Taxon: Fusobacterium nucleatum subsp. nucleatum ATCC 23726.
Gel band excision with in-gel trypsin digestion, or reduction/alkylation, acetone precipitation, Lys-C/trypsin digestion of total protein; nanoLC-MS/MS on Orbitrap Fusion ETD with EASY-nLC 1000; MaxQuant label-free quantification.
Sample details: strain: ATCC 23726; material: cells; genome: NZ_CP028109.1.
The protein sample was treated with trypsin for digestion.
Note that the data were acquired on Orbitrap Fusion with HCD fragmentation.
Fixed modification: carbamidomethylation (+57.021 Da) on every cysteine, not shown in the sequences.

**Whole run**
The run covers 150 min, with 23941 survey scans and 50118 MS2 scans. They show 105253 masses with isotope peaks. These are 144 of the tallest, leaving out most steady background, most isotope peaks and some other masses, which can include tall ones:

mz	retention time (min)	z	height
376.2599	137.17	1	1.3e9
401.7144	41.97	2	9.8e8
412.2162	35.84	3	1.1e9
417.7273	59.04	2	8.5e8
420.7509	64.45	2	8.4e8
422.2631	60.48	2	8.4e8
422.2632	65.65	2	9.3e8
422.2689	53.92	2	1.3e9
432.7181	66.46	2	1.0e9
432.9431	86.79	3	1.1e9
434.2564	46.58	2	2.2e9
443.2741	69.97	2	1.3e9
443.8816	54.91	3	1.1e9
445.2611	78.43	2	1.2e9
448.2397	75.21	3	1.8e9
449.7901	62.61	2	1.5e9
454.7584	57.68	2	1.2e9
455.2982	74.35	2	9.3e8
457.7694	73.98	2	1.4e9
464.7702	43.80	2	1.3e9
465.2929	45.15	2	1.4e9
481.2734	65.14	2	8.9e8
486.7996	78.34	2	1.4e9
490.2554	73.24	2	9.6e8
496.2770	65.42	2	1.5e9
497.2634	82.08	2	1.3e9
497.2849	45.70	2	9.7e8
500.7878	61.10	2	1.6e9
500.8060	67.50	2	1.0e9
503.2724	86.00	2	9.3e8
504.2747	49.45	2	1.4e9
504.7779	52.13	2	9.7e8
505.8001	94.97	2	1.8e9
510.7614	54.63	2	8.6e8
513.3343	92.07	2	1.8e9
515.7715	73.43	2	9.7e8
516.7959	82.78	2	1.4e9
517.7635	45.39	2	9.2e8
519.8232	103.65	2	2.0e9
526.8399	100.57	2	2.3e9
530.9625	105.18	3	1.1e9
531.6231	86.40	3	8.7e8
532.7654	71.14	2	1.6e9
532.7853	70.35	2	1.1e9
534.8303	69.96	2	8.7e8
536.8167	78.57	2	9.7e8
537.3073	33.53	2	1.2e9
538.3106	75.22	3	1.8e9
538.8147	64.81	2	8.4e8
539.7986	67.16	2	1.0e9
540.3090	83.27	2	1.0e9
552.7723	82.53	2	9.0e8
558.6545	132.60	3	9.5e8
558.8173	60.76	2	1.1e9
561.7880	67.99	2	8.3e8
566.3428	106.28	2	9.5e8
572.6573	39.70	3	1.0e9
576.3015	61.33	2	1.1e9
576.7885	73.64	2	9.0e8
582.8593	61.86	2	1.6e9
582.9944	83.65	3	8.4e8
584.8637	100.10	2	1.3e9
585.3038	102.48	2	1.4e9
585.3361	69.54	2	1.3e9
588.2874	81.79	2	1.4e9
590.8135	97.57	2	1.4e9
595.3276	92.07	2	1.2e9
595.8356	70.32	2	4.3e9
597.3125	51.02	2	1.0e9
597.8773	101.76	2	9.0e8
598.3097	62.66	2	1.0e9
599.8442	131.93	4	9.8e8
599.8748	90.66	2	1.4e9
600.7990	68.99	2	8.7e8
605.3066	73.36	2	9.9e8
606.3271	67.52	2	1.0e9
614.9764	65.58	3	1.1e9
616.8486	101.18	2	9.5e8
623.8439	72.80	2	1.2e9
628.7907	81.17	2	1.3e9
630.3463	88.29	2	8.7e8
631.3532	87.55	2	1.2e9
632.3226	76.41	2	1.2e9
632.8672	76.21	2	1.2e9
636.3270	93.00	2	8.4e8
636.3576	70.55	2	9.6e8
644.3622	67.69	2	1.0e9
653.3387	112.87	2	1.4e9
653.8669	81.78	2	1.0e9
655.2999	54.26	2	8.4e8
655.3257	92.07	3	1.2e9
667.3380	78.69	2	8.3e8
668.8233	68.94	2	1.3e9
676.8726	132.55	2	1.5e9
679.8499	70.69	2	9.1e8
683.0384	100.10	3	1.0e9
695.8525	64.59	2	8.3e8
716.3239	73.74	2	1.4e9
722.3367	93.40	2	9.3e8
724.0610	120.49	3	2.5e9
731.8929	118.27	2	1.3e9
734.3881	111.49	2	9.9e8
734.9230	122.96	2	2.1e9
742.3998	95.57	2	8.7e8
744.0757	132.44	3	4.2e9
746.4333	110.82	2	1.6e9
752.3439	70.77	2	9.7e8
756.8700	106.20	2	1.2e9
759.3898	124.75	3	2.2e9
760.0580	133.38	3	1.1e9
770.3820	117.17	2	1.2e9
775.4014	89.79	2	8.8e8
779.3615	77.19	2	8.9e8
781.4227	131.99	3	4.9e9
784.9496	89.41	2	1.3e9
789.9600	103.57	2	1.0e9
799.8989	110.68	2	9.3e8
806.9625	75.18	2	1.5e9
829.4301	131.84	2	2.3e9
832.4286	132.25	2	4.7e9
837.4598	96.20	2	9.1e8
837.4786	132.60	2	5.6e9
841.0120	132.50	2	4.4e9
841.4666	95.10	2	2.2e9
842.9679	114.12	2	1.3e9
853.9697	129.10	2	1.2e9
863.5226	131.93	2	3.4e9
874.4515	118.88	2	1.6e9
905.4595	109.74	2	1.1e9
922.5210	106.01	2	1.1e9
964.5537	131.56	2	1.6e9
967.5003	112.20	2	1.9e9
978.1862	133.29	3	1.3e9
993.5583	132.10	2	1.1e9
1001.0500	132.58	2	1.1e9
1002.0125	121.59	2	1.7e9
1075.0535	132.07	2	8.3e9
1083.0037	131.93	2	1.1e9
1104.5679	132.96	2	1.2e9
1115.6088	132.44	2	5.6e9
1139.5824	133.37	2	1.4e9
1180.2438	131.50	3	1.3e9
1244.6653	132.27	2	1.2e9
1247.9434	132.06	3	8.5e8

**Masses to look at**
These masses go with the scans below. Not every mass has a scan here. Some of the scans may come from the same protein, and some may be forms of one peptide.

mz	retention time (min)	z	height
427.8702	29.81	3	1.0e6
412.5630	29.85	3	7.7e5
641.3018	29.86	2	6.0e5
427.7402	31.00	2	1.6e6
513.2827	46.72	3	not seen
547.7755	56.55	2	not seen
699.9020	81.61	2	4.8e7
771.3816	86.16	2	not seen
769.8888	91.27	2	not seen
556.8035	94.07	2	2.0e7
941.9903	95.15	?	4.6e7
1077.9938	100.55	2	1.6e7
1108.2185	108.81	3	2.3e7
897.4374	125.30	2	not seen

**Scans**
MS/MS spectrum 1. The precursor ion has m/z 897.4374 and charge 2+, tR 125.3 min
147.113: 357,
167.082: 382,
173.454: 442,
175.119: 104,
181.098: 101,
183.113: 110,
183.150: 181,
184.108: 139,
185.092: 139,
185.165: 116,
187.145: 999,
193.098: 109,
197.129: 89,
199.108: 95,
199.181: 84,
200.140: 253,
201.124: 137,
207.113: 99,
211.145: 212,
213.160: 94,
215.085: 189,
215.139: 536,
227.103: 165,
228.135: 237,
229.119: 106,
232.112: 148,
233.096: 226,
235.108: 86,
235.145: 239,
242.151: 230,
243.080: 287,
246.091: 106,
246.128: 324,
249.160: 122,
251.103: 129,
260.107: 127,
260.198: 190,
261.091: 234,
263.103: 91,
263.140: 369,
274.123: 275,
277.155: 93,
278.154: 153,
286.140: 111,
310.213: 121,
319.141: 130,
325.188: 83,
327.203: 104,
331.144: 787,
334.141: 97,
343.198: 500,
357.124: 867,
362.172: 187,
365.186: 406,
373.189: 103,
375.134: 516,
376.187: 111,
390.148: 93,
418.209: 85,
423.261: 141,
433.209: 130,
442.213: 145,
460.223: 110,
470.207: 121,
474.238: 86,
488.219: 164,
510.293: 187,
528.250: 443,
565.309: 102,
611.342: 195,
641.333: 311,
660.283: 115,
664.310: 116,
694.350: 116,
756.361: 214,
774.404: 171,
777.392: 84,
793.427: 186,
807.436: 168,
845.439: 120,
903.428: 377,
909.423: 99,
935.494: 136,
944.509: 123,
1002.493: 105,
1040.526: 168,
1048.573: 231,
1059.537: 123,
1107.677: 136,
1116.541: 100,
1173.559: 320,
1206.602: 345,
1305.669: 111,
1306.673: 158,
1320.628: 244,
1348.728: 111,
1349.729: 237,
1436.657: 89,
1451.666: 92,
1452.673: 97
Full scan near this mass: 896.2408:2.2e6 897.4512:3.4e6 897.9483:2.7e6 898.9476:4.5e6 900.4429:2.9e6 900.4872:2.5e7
Labelled peaks: 147.113: y1, 278.154: y2, 365.186: y3, 528.250: y4, 641.333: y5, 756.361: y6, 903.428: y7, 1002.493: y8, 1116.541: y9, 1173.559: y10, 1320.628: y11, 1451.666: y12, 215.139: b2, 343.198: b3, 474.238: b4, 197.129: b2-H2O, 325.188: b3-H2O, 187.145: a2, 319.141: int. FGN, 362.172: int. VFD, 373.189: int. LQM, 376.187: int. FDL, 418.209: int. FGNV, 1452.673: y12 iso1
Peptide: TLQMFGNVFDLYSMK
How sure: very high
Alternatives: none close

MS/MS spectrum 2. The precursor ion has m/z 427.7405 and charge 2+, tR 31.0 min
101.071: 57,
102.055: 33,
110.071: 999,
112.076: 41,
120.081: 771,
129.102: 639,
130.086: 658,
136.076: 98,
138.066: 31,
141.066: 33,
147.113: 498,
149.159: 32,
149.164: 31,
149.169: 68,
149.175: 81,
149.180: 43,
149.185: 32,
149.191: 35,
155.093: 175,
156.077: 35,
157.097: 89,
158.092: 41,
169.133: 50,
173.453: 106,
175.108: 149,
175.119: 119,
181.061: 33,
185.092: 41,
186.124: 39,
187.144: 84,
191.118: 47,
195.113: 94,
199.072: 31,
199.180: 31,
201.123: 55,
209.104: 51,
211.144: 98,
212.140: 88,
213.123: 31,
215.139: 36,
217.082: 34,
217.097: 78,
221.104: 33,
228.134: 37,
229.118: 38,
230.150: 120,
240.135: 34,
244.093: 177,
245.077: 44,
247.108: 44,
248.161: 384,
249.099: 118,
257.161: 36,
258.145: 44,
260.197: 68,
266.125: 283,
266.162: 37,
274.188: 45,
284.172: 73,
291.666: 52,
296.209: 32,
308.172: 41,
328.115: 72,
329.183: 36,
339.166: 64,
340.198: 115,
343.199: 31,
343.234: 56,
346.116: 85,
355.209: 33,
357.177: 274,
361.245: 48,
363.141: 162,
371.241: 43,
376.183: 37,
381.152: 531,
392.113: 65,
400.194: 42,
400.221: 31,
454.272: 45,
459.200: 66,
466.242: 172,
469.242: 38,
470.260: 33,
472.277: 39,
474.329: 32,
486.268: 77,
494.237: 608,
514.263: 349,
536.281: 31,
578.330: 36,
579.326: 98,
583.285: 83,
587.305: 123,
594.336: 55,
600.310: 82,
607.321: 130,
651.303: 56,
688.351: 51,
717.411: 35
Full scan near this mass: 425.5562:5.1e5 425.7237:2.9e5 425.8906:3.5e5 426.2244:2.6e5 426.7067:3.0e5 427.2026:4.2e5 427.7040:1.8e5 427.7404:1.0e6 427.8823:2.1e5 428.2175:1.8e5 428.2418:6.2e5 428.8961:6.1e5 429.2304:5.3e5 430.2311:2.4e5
Labelled peaks: 147.113: y1, 248.161: y2, 361.245: y3, 474.329: y4, 717.411: y6, 266.125: b2, 381.152: b3, 494.237: b4, 607.321: b5, 129.102: y1-H2O, 130.086: y1-NH3, 230.150: y2-H2O, 343.234: y3-H2O, 249.099: b2-NH3, 363.141: b3-H2O, 466.242: a4, 579.326: a5, 187.144: int. IT-CO, 201.123: int. DL-CO, 215.139: int. IT, 229.118: int. DL, 244.093: int. QD, 357.177: int. QDL, 470.260: int. QDLI, 101.071: imm Q, 110.071: imm H
Peptide: HQDLITK
How sure: very high
Alternatives: none close

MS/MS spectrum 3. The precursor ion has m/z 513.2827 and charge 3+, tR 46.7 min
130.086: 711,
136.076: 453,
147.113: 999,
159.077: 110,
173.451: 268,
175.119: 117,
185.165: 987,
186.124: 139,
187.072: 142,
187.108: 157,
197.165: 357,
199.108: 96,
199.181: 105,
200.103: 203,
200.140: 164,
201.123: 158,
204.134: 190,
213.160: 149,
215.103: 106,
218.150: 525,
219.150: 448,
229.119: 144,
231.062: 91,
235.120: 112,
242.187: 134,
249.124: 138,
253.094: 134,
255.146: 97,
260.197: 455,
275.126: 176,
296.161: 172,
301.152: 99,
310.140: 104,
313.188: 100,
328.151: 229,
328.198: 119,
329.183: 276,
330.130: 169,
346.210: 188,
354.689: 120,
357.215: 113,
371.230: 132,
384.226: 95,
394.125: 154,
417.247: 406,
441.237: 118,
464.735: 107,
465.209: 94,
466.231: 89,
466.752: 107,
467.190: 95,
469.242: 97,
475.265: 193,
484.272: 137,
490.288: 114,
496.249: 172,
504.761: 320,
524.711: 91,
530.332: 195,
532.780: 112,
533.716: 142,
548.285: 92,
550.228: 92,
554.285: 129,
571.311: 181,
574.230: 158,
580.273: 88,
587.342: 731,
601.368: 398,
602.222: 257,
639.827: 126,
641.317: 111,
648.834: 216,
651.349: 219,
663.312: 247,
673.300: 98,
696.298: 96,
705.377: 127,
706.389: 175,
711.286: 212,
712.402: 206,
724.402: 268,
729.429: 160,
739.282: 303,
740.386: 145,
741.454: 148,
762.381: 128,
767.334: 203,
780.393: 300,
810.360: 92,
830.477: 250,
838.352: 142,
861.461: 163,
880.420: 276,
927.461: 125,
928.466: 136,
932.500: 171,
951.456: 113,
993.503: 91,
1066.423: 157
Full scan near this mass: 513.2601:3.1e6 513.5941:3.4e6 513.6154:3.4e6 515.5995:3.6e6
Labelled peaks: 147.113: y1, 218.150: y2, 346.210: y3, 417.247: y4, 530.332: y5, 601.368: y6, 729.429: y7, 830.477: y8, 484.272: y9^2, 648.834: y12^2, 705.377: y13^2, 242.187: b2, 357.215: b3, 571.311: b5, 354.689: b6^2, 469.242: b8^2, 504.761: b9^2, 130.086: y1-NH3, 200.140: y2-H2O, 201.123: y2-NH3, 328.198: y3-H2O, 329.183: y3-NH3, 712.402: y7-NH3, 475.265: y9-H2O^2, 532.780: y10-H2O^2, 639.827: y12-H2O^2, 554.285: b5-NH3, 496.249: b9-NH3^2, 301.152: int. TQA, 313.188: int. QAL, 330.130: int. DVD, 384.226: int. QALA, 467.190: int. DVDH
Peptide: KIDVDHTQALAQAK
How sure: very high
Alternatives: none close

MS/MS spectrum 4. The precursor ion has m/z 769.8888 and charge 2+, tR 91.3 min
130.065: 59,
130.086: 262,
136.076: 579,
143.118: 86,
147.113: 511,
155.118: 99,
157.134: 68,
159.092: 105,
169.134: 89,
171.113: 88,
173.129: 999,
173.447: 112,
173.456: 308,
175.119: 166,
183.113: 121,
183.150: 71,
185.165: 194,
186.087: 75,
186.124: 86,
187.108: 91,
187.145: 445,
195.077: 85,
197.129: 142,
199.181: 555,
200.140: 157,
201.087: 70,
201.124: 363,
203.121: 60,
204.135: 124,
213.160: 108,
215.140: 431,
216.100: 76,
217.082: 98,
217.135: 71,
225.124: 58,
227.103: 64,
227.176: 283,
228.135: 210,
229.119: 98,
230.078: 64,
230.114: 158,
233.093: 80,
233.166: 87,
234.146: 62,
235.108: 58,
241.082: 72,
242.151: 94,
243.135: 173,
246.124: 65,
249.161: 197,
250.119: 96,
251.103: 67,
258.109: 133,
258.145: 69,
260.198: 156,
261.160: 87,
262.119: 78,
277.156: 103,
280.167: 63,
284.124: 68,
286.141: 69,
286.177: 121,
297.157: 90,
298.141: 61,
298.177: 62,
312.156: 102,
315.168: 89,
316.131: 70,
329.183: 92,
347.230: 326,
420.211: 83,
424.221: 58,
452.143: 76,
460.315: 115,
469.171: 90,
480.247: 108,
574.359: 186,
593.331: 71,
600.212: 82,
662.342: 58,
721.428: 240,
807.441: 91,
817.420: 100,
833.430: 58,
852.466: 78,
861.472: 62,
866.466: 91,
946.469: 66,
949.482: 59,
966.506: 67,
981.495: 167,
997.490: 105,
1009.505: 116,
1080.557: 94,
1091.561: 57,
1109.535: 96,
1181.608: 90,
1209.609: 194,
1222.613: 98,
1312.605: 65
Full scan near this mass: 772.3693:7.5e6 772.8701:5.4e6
Labelled peaks: 147.113: y1, 260.198: y2, 347.230: y3, 460.315: y4, 574.359: y5, 721.428: y6, 852.466: y7, 966.506: y8, 1080.557: y9, 201.124: b2, 329.183: b3, 130.086: y1-NH3, 949.482: y8-NH3, 183.113: b2-H2O, 312.156: b3-NH3, 173.129: a2, 297.157: int. NIS-H2O, 315.168: int. NIS
Peptide: SIQENNMFNISIK isolated at M+1
How sure: very high
Alternatives: none close

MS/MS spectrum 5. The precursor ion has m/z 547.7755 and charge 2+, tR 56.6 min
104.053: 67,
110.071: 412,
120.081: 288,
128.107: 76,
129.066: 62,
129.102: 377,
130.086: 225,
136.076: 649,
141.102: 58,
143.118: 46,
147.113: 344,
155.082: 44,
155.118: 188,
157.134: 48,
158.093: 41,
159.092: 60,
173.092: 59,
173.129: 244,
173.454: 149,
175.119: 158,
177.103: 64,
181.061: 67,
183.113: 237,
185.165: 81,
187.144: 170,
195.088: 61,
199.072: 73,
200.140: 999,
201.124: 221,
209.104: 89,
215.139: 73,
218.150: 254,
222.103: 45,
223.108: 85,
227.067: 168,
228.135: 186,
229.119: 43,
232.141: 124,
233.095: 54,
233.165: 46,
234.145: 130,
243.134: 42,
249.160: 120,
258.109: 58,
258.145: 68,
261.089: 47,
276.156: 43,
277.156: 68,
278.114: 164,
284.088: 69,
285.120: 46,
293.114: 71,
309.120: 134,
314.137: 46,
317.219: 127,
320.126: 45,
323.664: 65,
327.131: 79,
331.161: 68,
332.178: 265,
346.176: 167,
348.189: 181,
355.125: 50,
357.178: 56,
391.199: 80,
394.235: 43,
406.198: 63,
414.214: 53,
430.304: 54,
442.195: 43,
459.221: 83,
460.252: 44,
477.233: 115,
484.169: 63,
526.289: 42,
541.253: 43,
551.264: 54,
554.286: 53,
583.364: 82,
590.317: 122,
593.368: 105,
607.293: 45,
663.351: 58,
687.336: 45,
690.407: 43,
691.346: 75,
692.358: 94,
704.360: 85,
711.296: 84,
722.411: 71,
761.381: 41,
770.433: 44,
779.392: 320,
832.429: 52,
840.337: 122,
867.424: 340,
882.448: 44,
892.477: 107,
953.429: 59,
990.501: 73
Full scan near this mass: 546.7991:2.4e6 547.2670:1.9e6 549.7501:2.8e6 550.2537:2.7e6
Labelled peaks: 147.113: y1, 234.145: y2, 348.189: y3, 477.233: y4, 590.317: y5, 704.360: y6, 867.424: y7, 228.135: b2, 391.199: b3, 129.102: y1-H2O, 130.086: y1-NH3, 331.161: y3-NH3, 459.221: y4-H2O, 687.336: y6-NH3, 200.140: a2, 357.178: int. NLE, 136.076: imm Y
Peptide: NIYNLENSK
How sure: very high
Alternatives: none close
Likely interfering peptide: GRPGWHIECSAMSR, charge 3, m/z 548.59; its peaks: 175.119: y1, 551.264: y5, 554.286: b5, 691.346: b6, 711.296: y6, 840.337: y7

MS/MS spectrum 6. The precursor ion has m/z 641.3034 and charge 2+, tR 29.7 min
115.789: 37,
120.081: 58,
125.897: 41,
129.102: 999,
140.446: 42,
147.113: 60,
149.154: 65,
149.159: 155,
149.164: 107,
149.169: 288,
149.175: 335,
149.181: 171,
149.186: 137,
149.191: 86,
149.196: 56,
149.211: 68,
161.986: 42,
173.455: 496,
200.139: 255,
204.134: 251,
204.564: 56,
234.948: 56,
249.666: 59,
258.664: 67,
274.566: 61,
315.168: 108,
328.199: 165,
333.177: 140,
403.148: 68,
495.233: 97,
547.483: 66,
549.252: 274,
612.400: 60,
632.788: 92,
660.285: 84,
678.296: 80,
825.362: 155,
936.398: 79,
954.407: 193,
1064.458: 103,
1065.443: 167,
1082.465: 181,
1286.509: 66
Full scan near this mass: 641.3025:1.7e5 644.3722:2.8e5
Labelled peaks: 147.113: y1, 204.134: y2, 333.177: y3, 549.252: y5, 678.296: y6, 825.362: y7, 954.407: y8, 1082.465: y9, 200.139: b2, 328.199: b3, 129.102: y1-H2O, 315.168: y3-H2O, 660.285: y6-H2O, 936.398: y8-H2O, 1064.458: y9-H2O, 1065.443: y9-NH3, 632.788: precursor-NH3^2, 403.148: int. SEEG, 120.081: imm F
Peptide: AKQEFESEEGK
How sure: very high
Alternatives: none close

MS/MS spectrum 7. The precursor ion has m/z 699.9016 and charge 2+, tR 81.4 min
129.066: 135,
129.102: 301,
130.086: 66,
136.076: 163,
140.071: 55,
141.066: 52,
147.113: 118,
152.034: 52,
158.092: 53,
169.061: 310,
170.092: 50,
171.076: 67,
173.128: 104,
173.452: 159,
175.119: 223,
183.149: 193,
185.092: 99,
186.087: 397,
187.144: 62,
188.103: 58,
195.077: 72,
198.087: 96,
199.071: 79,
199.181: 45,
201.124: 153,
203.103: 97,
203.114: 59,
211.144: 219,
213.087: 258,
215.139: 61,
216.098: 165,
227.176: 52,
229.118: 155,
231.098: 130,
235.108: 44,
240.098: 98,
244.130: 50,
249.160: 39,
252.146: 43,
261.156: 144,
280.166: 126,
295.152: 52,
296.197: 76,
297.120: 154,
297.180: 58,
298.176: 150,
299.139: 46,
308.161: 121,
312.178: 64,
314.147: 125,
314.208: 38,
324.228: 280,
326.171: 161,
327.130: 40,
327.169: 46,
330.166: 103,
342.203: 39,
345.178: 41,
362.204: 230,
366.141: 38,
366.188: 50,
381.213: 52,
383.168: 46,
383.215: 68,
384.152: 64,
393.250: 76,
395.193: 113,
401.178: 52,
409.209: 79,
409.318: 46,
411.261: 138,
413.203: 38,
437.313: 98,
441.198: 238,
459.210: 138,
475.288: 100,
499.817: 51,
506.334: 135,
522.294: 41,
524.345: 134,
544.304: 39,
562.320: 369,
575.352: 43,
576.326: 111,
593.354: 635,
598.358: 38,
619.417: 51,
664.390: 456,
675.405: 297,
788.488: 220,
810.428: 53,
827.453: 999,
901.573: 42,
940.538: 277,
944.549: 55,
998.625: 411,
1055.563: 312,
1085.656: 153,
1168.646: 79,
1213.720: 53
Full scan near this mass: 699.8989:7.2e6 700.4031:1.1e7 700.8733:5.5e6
Labelled peaks: 147.113: y1, 261.156: y2, 362.204: y3, 475.288: y4, 562.320: y5, 675.405: y6, 788.488: y7, 901.573: y8, 998.625: y9, 499.817: y9^2, 1085.656: y10, 1213.720: y11, 186.087: b2, 314.147: b3, 401.178: b4, 129.102: y1-H2O, 130.086: y1-NH3, 244.130: y2-NH3, 345.178: y3-NH3, 544.304: y5-H2O, 598.358: y11-H2O^2, 169.061: b2-NH3, 297.120: b3-NH3, 383.168: b4-H2O, 384.152: b4-NH3, 158.092: a2, 280.166: int. SPI-H2O, 296.197: int. IIS-H2O, 298.176: int. SPI, 314.208: int. IIS, 324.228: int. PII, 411.261: int. SPII, 437.313: int. PIII, 524.345: int. PIIIS
Peptide: GQQSPIIISITNK
How sure: very high
Alternatives: none close

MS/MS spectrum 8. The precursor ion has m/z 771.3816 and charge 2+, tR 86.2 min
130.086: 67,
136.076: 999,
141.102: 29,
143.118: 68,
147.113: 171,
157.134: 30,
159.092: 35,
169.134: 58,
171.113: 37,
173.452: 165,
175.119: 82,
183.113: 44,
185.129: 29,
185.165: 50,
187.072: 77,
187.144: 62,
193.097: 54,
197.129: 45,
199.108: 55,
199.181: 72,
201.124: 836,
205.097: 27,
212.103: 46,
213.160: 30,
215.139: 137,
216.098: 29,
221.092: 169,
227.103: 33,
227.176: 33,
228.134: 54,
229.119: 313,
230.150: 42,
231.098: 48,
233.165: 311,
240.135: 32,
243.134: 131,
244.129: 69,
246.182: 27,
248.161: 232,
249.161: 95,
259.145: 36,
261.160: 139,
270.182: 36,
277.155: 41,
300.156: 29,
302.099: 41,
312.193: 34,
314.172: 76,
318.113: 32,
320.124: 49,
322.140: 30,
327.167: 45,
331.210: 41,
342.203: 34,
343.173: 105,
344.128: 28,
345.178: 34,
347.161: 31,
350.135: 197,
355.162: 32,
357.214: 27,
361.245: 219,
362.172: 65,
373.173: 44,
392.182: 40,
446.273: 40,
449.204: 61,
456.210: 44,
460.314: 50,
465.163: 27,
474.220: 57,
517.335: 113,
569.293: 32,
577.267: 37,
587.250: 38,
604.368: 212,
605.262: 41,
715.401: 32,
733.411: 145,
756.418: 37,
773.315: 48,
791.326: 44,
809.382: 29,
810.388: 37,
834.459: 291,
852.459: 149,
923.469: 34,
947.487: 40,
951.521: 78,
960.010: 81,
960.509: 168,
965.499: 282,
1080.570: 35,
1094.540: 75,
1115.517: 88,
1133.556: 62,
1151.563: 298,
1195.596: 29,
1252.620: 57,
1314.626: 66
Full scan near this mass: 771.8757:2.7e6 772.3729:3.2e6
Labelled peaks: 175.119: y1, 446.273: y4, 852.459: y8, 951.521: y9, 1080.570: y10, 1195.596: y11, 1252.620: y12, 136.076: imm Y
Peptide: AAFGDEVGSYVGITR
How sure: high
Alternatives: none close
Likely interfering peptide: DLYGEMTESGVITK, charge 2, m/z 771.88; its peaks: 147.113: y1, 229.119: b2, 248.161: y2, 361.245: y3, 392.182: b3, 449.204: b4, 460.314: y4, 517.335: y5, 604.368: y6, 733.411: y7, 834.459: y8, 965.499: y9, 1094.540: y10, 1151.563: y11, 1314.626: y12

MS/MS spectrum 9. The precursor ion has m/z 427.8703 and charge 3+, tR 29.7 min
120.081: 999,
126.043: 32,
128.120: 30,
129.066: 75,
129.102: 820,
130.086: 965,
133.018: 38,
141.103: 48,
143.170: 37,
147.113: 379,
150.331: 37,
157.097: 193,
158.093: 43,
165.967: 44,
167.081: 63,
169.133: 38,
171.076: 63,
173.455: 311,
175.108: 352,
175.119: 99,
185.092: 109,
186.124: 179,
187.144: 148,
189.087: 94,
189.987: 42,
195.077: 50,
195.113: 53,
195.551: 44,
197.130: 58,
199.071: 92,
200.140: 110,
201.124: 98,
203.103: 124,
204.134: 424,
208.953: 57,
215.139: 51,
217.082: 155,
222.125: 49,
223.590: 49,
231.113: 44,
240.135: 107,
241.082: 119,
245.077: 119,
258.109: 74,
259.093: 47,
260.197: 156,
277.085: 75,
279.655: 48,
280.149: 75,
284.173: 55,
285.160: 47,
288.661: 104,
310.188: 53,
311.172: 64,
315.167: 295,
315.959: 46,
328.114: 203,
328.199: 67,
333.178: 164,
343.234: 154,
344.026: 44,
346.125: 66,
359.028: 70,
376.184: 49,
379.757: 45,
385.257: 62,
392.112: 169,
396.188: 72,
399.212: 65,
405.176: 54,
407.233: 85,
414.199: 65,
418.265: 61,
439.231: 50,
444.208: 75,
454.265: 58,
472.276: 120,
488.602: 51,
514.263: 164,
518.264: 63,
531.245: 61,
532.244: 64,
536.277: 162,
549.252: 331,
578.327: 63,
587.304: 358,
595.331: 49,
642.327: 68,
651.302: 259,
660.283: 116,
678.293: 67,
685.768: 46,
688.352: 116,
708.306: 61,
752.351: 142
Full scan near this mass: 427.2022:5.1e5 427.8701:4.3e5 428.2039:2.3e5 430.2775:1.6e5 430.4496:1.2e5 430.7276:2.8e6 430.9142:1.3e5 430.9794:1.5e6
Same neutral mass as scan 6, at another charge and at about the same time. The peaks in common include scan 6's b2, b3, y1, y2, y3, y5 and y6.
Labelled peaks: 147.113: y1, 204.134: y2, 333.178: y3, 549.252: y5, 678.293: y6, 200.140: b2, 328.199: b3, 129.102: y1-H2O, 130.086: y1-NH3, 186.124: y2-H2O, 315.167: y3-H2O, 444.208: y4-H2O, 531.245: y5-H2O, 660.283: y6-H2O, 310.188: b3-H2O, 311.172: b3-NH3, 439.231: b4-H2O, 328.114: int. ESE-H2O, 346.125: int. ESE, 405.176: int. QEF, 120.081: imm F
Peptide: AKQEFESEEGK
How sure: very high
Alternatives: none close
Likely interfering peptide: TTDEM[+15.9949]IK, charge 2, m/z 427.20; its peaks: 203.103: b2, 260.197: y2, 407.233: y3, 536.277: y4, 651.302: y5, 752.351: y6

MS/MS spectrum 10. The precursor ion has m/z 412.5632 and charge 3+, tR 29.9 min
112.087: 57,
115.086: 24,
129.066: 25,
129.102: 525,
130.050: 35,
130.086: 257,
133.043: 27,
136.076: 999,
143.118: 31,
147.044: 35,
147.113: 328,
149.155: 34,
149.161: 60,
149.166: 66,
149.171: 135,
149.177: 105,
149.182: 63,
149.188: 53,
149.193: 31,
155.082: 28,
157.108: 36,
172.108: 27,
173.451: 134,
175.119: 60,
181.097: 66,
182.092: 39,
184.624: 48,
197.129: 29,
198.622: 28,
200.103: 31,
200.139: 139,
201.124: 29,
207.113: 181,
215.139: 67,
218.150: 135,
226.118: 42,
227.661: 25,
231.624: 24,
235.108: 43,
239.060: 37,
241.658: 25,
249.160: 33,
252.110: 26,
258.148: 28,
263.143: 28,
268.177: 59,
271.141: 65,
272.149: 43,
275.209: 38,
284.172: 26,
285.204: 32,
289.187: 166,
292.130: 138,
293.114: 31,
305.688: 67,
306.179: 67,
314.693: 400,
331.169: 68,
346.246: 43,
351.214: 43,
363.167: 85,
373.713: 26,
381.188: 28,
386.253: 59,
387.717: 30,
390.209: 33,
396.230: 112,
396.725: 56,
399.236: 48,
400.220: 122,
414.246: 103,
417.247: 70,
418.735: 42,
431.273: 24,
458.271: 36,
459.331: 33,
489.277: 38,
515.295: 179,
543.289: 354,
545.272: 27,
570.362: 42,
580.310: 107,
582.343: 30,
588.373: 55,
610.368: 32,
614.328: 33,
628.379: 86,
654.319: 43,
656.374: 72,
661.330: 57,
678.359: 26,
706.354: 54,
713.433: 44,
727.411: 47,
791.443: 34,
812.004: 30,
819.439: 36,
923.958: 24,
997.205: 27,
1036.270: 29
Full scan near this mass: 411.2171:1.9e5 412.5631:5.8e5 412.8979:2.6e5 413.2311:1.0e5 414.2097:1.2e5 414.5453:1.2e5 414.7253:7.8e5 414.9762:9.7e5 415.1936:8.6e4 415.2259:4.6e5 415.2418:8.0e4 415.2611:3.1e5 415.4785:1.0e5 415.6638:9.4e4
Labelled peaks: 147.113: y1, 218.150: y2, 289.187: y3, 417.247: y4, 580.310: y5, 285.204: b2, 414.246: b3, 543.289: b4, 272.149: b4^2, 656.374: b5, 819.439: b6, 129.102: y1-H2O, 130.086: y1-NH3, 200.139: y2-H2O, 201.124: y2-NH3, 399.236: y4-H2O, 400.220: y4-NH3, 268.177: b2-NH3, 198.622: b3-H2O^2, 263.143: b4-H2O^2, 386.253: a3, 515.295: a4, 628.379: a5, 791.443: a6, 271.141: int. QAA, 363.167: int. YQA, 112.087: imm R-NH3, 136.076: imm Y
Peptide: RKEEIYQAAK
How sure: very high
Alternatives: none close

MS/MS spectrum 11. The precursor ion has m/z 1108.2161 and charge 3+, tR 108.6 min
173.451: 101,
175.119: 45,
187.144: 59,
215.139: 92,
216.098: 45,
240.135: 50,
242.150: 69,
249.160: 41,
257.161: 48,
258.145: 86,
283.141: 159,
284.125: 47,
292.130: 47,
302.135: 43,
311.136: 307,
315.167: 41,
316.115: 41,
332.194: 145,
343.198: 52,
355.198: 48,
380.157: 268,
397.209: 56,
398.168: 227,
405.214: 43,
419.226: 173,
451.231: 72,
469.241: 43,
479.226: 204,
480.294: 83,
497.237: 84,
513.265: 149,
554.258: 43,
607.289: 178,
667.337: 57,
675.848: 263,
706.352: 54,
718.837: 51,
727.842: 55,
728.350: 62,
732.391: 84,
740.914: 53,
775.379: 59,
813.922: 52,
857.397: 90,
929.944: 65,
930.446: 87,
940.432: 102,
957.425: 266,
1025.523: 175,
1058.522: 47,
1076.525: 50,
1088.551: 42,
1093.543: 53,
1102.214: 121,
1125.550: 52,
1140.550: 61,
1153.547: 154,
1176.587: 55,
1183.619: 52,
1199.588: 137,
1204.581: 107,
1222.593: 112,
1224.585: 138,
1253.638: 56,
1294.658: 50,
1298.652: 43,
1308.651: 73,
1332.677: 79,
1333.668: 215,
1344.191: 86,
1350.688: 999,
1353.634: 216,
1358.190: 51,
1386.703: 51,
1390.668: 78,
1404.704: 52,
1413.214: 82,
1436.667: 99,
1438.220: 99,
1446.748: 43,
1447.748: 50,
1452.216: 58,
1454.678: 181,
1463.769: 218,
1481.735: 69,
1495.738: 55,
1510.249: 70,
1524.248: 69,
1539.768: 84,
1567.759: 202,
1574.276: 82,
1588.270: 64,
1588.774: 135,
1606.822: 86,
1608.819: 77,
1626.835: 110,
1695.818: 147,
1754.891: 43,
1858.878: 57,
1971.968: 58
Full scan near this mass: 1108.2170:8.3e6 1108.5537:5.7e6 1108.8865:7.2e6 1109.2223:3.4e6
Labelled peaks: nothing assigned
Peptide: unidentified

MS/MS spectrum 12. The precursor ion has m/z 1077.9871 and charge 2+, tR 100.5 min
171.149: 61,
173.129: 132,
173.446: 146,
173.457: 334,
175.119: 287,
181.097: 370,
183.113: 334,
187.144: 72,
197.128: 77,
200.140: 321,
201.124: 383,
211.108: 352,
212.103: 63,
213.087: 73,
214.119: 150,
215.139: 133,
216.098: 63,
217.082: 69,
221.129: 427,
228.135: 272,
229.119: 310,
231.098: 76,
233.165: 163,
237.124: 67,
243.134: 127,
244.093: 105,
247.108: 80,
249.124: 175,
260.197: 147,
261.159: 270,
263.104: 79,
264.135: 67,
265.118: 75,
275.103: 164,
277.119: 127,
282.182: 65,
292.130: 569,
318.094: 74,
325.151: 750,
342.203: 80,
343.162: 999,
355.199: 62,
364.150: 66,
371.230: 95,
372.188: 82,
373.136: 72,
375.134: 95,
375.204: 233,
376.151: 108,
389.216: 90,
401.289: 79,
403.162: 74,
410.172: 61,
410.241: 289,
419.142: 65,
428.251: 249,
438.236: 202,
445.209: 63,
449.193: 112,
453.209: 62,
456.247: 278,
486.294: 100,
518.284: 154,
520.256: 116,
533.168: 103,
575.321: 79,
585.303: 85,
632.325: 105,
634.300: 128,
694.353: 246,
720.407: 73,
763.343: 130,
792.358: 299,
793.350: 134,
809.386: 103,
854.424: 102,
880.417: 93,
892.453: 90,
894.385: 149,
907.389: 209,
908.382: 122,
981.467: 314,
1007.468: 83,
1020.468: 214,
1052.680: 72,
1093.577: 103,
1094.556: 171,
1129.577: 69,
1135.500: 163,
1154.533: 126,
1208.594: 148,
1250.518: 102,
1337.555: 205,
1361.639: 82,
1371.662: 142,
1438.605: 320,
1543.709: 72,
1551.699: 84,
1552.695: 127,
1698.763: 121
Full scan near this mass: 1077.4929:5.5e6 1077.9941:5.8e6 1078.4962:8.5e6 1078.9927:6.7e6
Labelled peaks: 175.119: y1, 453.209: y3, 694.353: y5, 809.386: y6, 880.417: y7, 981.467: y8, 1094.556: y9, 1208.594: y10, 1371.662: y11, 1543.709: y13, 249.124: b2, 792.358: y6-NH3, 221.129: a2
Peptide: TFFDTGDYNITADQLYDR
How sure: very high
Alternatives: none close
Likely interfering peptide: EVNIFLTSDDLDCNEELK, charge 2, m/z 1077.50; its peaks: 229.119: b2, 260.197: y2, 343.162: b3, 456.247: b4, 518.284: y4, 632.325: y5, 907.389: y7, 1020.468: y8, 1135.500: y9, 1250.518: y10, 1337.555: y11, 1438.605: y12, 1698.763: y14

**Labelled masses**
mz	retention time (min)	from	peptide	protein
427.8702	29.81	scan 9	AKQEFESEEGK	Nitroreductase family protein (D5RBF1)
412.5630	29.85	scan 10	RKEEIYQAAK	ABC transporter, ATP-binding protein (D5RAM2)
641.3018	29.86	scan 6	AKQEFESEEGK	Nitroreductase family protein (D5RBF1)
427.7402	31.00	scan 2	HQDLITK	ABC transporter, ATP-binding protein (D5RAM2)
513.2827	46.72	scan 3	KIDVDHTQALAQAK	Uncharacterized protein (D5RCK3)
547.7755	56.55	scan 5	NIYNLENSK	Uncharacterized protein (D5RCK3)
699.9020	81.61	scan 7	GQQSPIIISITNK	Nitroreductase family protein (D5RBF1)
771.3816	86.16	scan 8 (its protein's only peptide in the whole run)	AAFGDEVGSYVGITR	Amino acid permease (D5REA3) (rests on one peptide)
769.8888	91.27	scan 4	SIQENNMFNISIK isolated at M+1	Uncharacterized protein (D5RCK3)
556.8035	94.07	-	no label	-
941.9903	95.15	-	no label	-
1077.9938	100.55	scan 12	TFFDTGDYNITADQLYDR	Uncharacterized protein (D5RCK3)
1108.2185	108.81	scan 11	no label	-
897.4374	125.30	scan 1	TLQMFGNVFDLYSMK	hsdR

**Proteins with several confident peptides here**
- Scans 2 and 10: 2 peptides of ABC transporter, ATP-binding protein (HMPREF0397_0257, D5RAM2). These scans cover residues 444-453 and 560-566 of its 578 residues.
- Scans 3, 4, 5 and 12: 4 peptides of Uncharacterized protein (HMPREF0397_0938, D5RCK3). These scans cover residues 63-80, 103-111, 169-182 and 557-569 of its 595 residues.
- Scans 6, 7 and 9: 2 peptides of Nitroreductase family protein (HMPREF0397_0536, D5RBF1). These scans cover residues 42-54 and 123-133 of its 175 residues.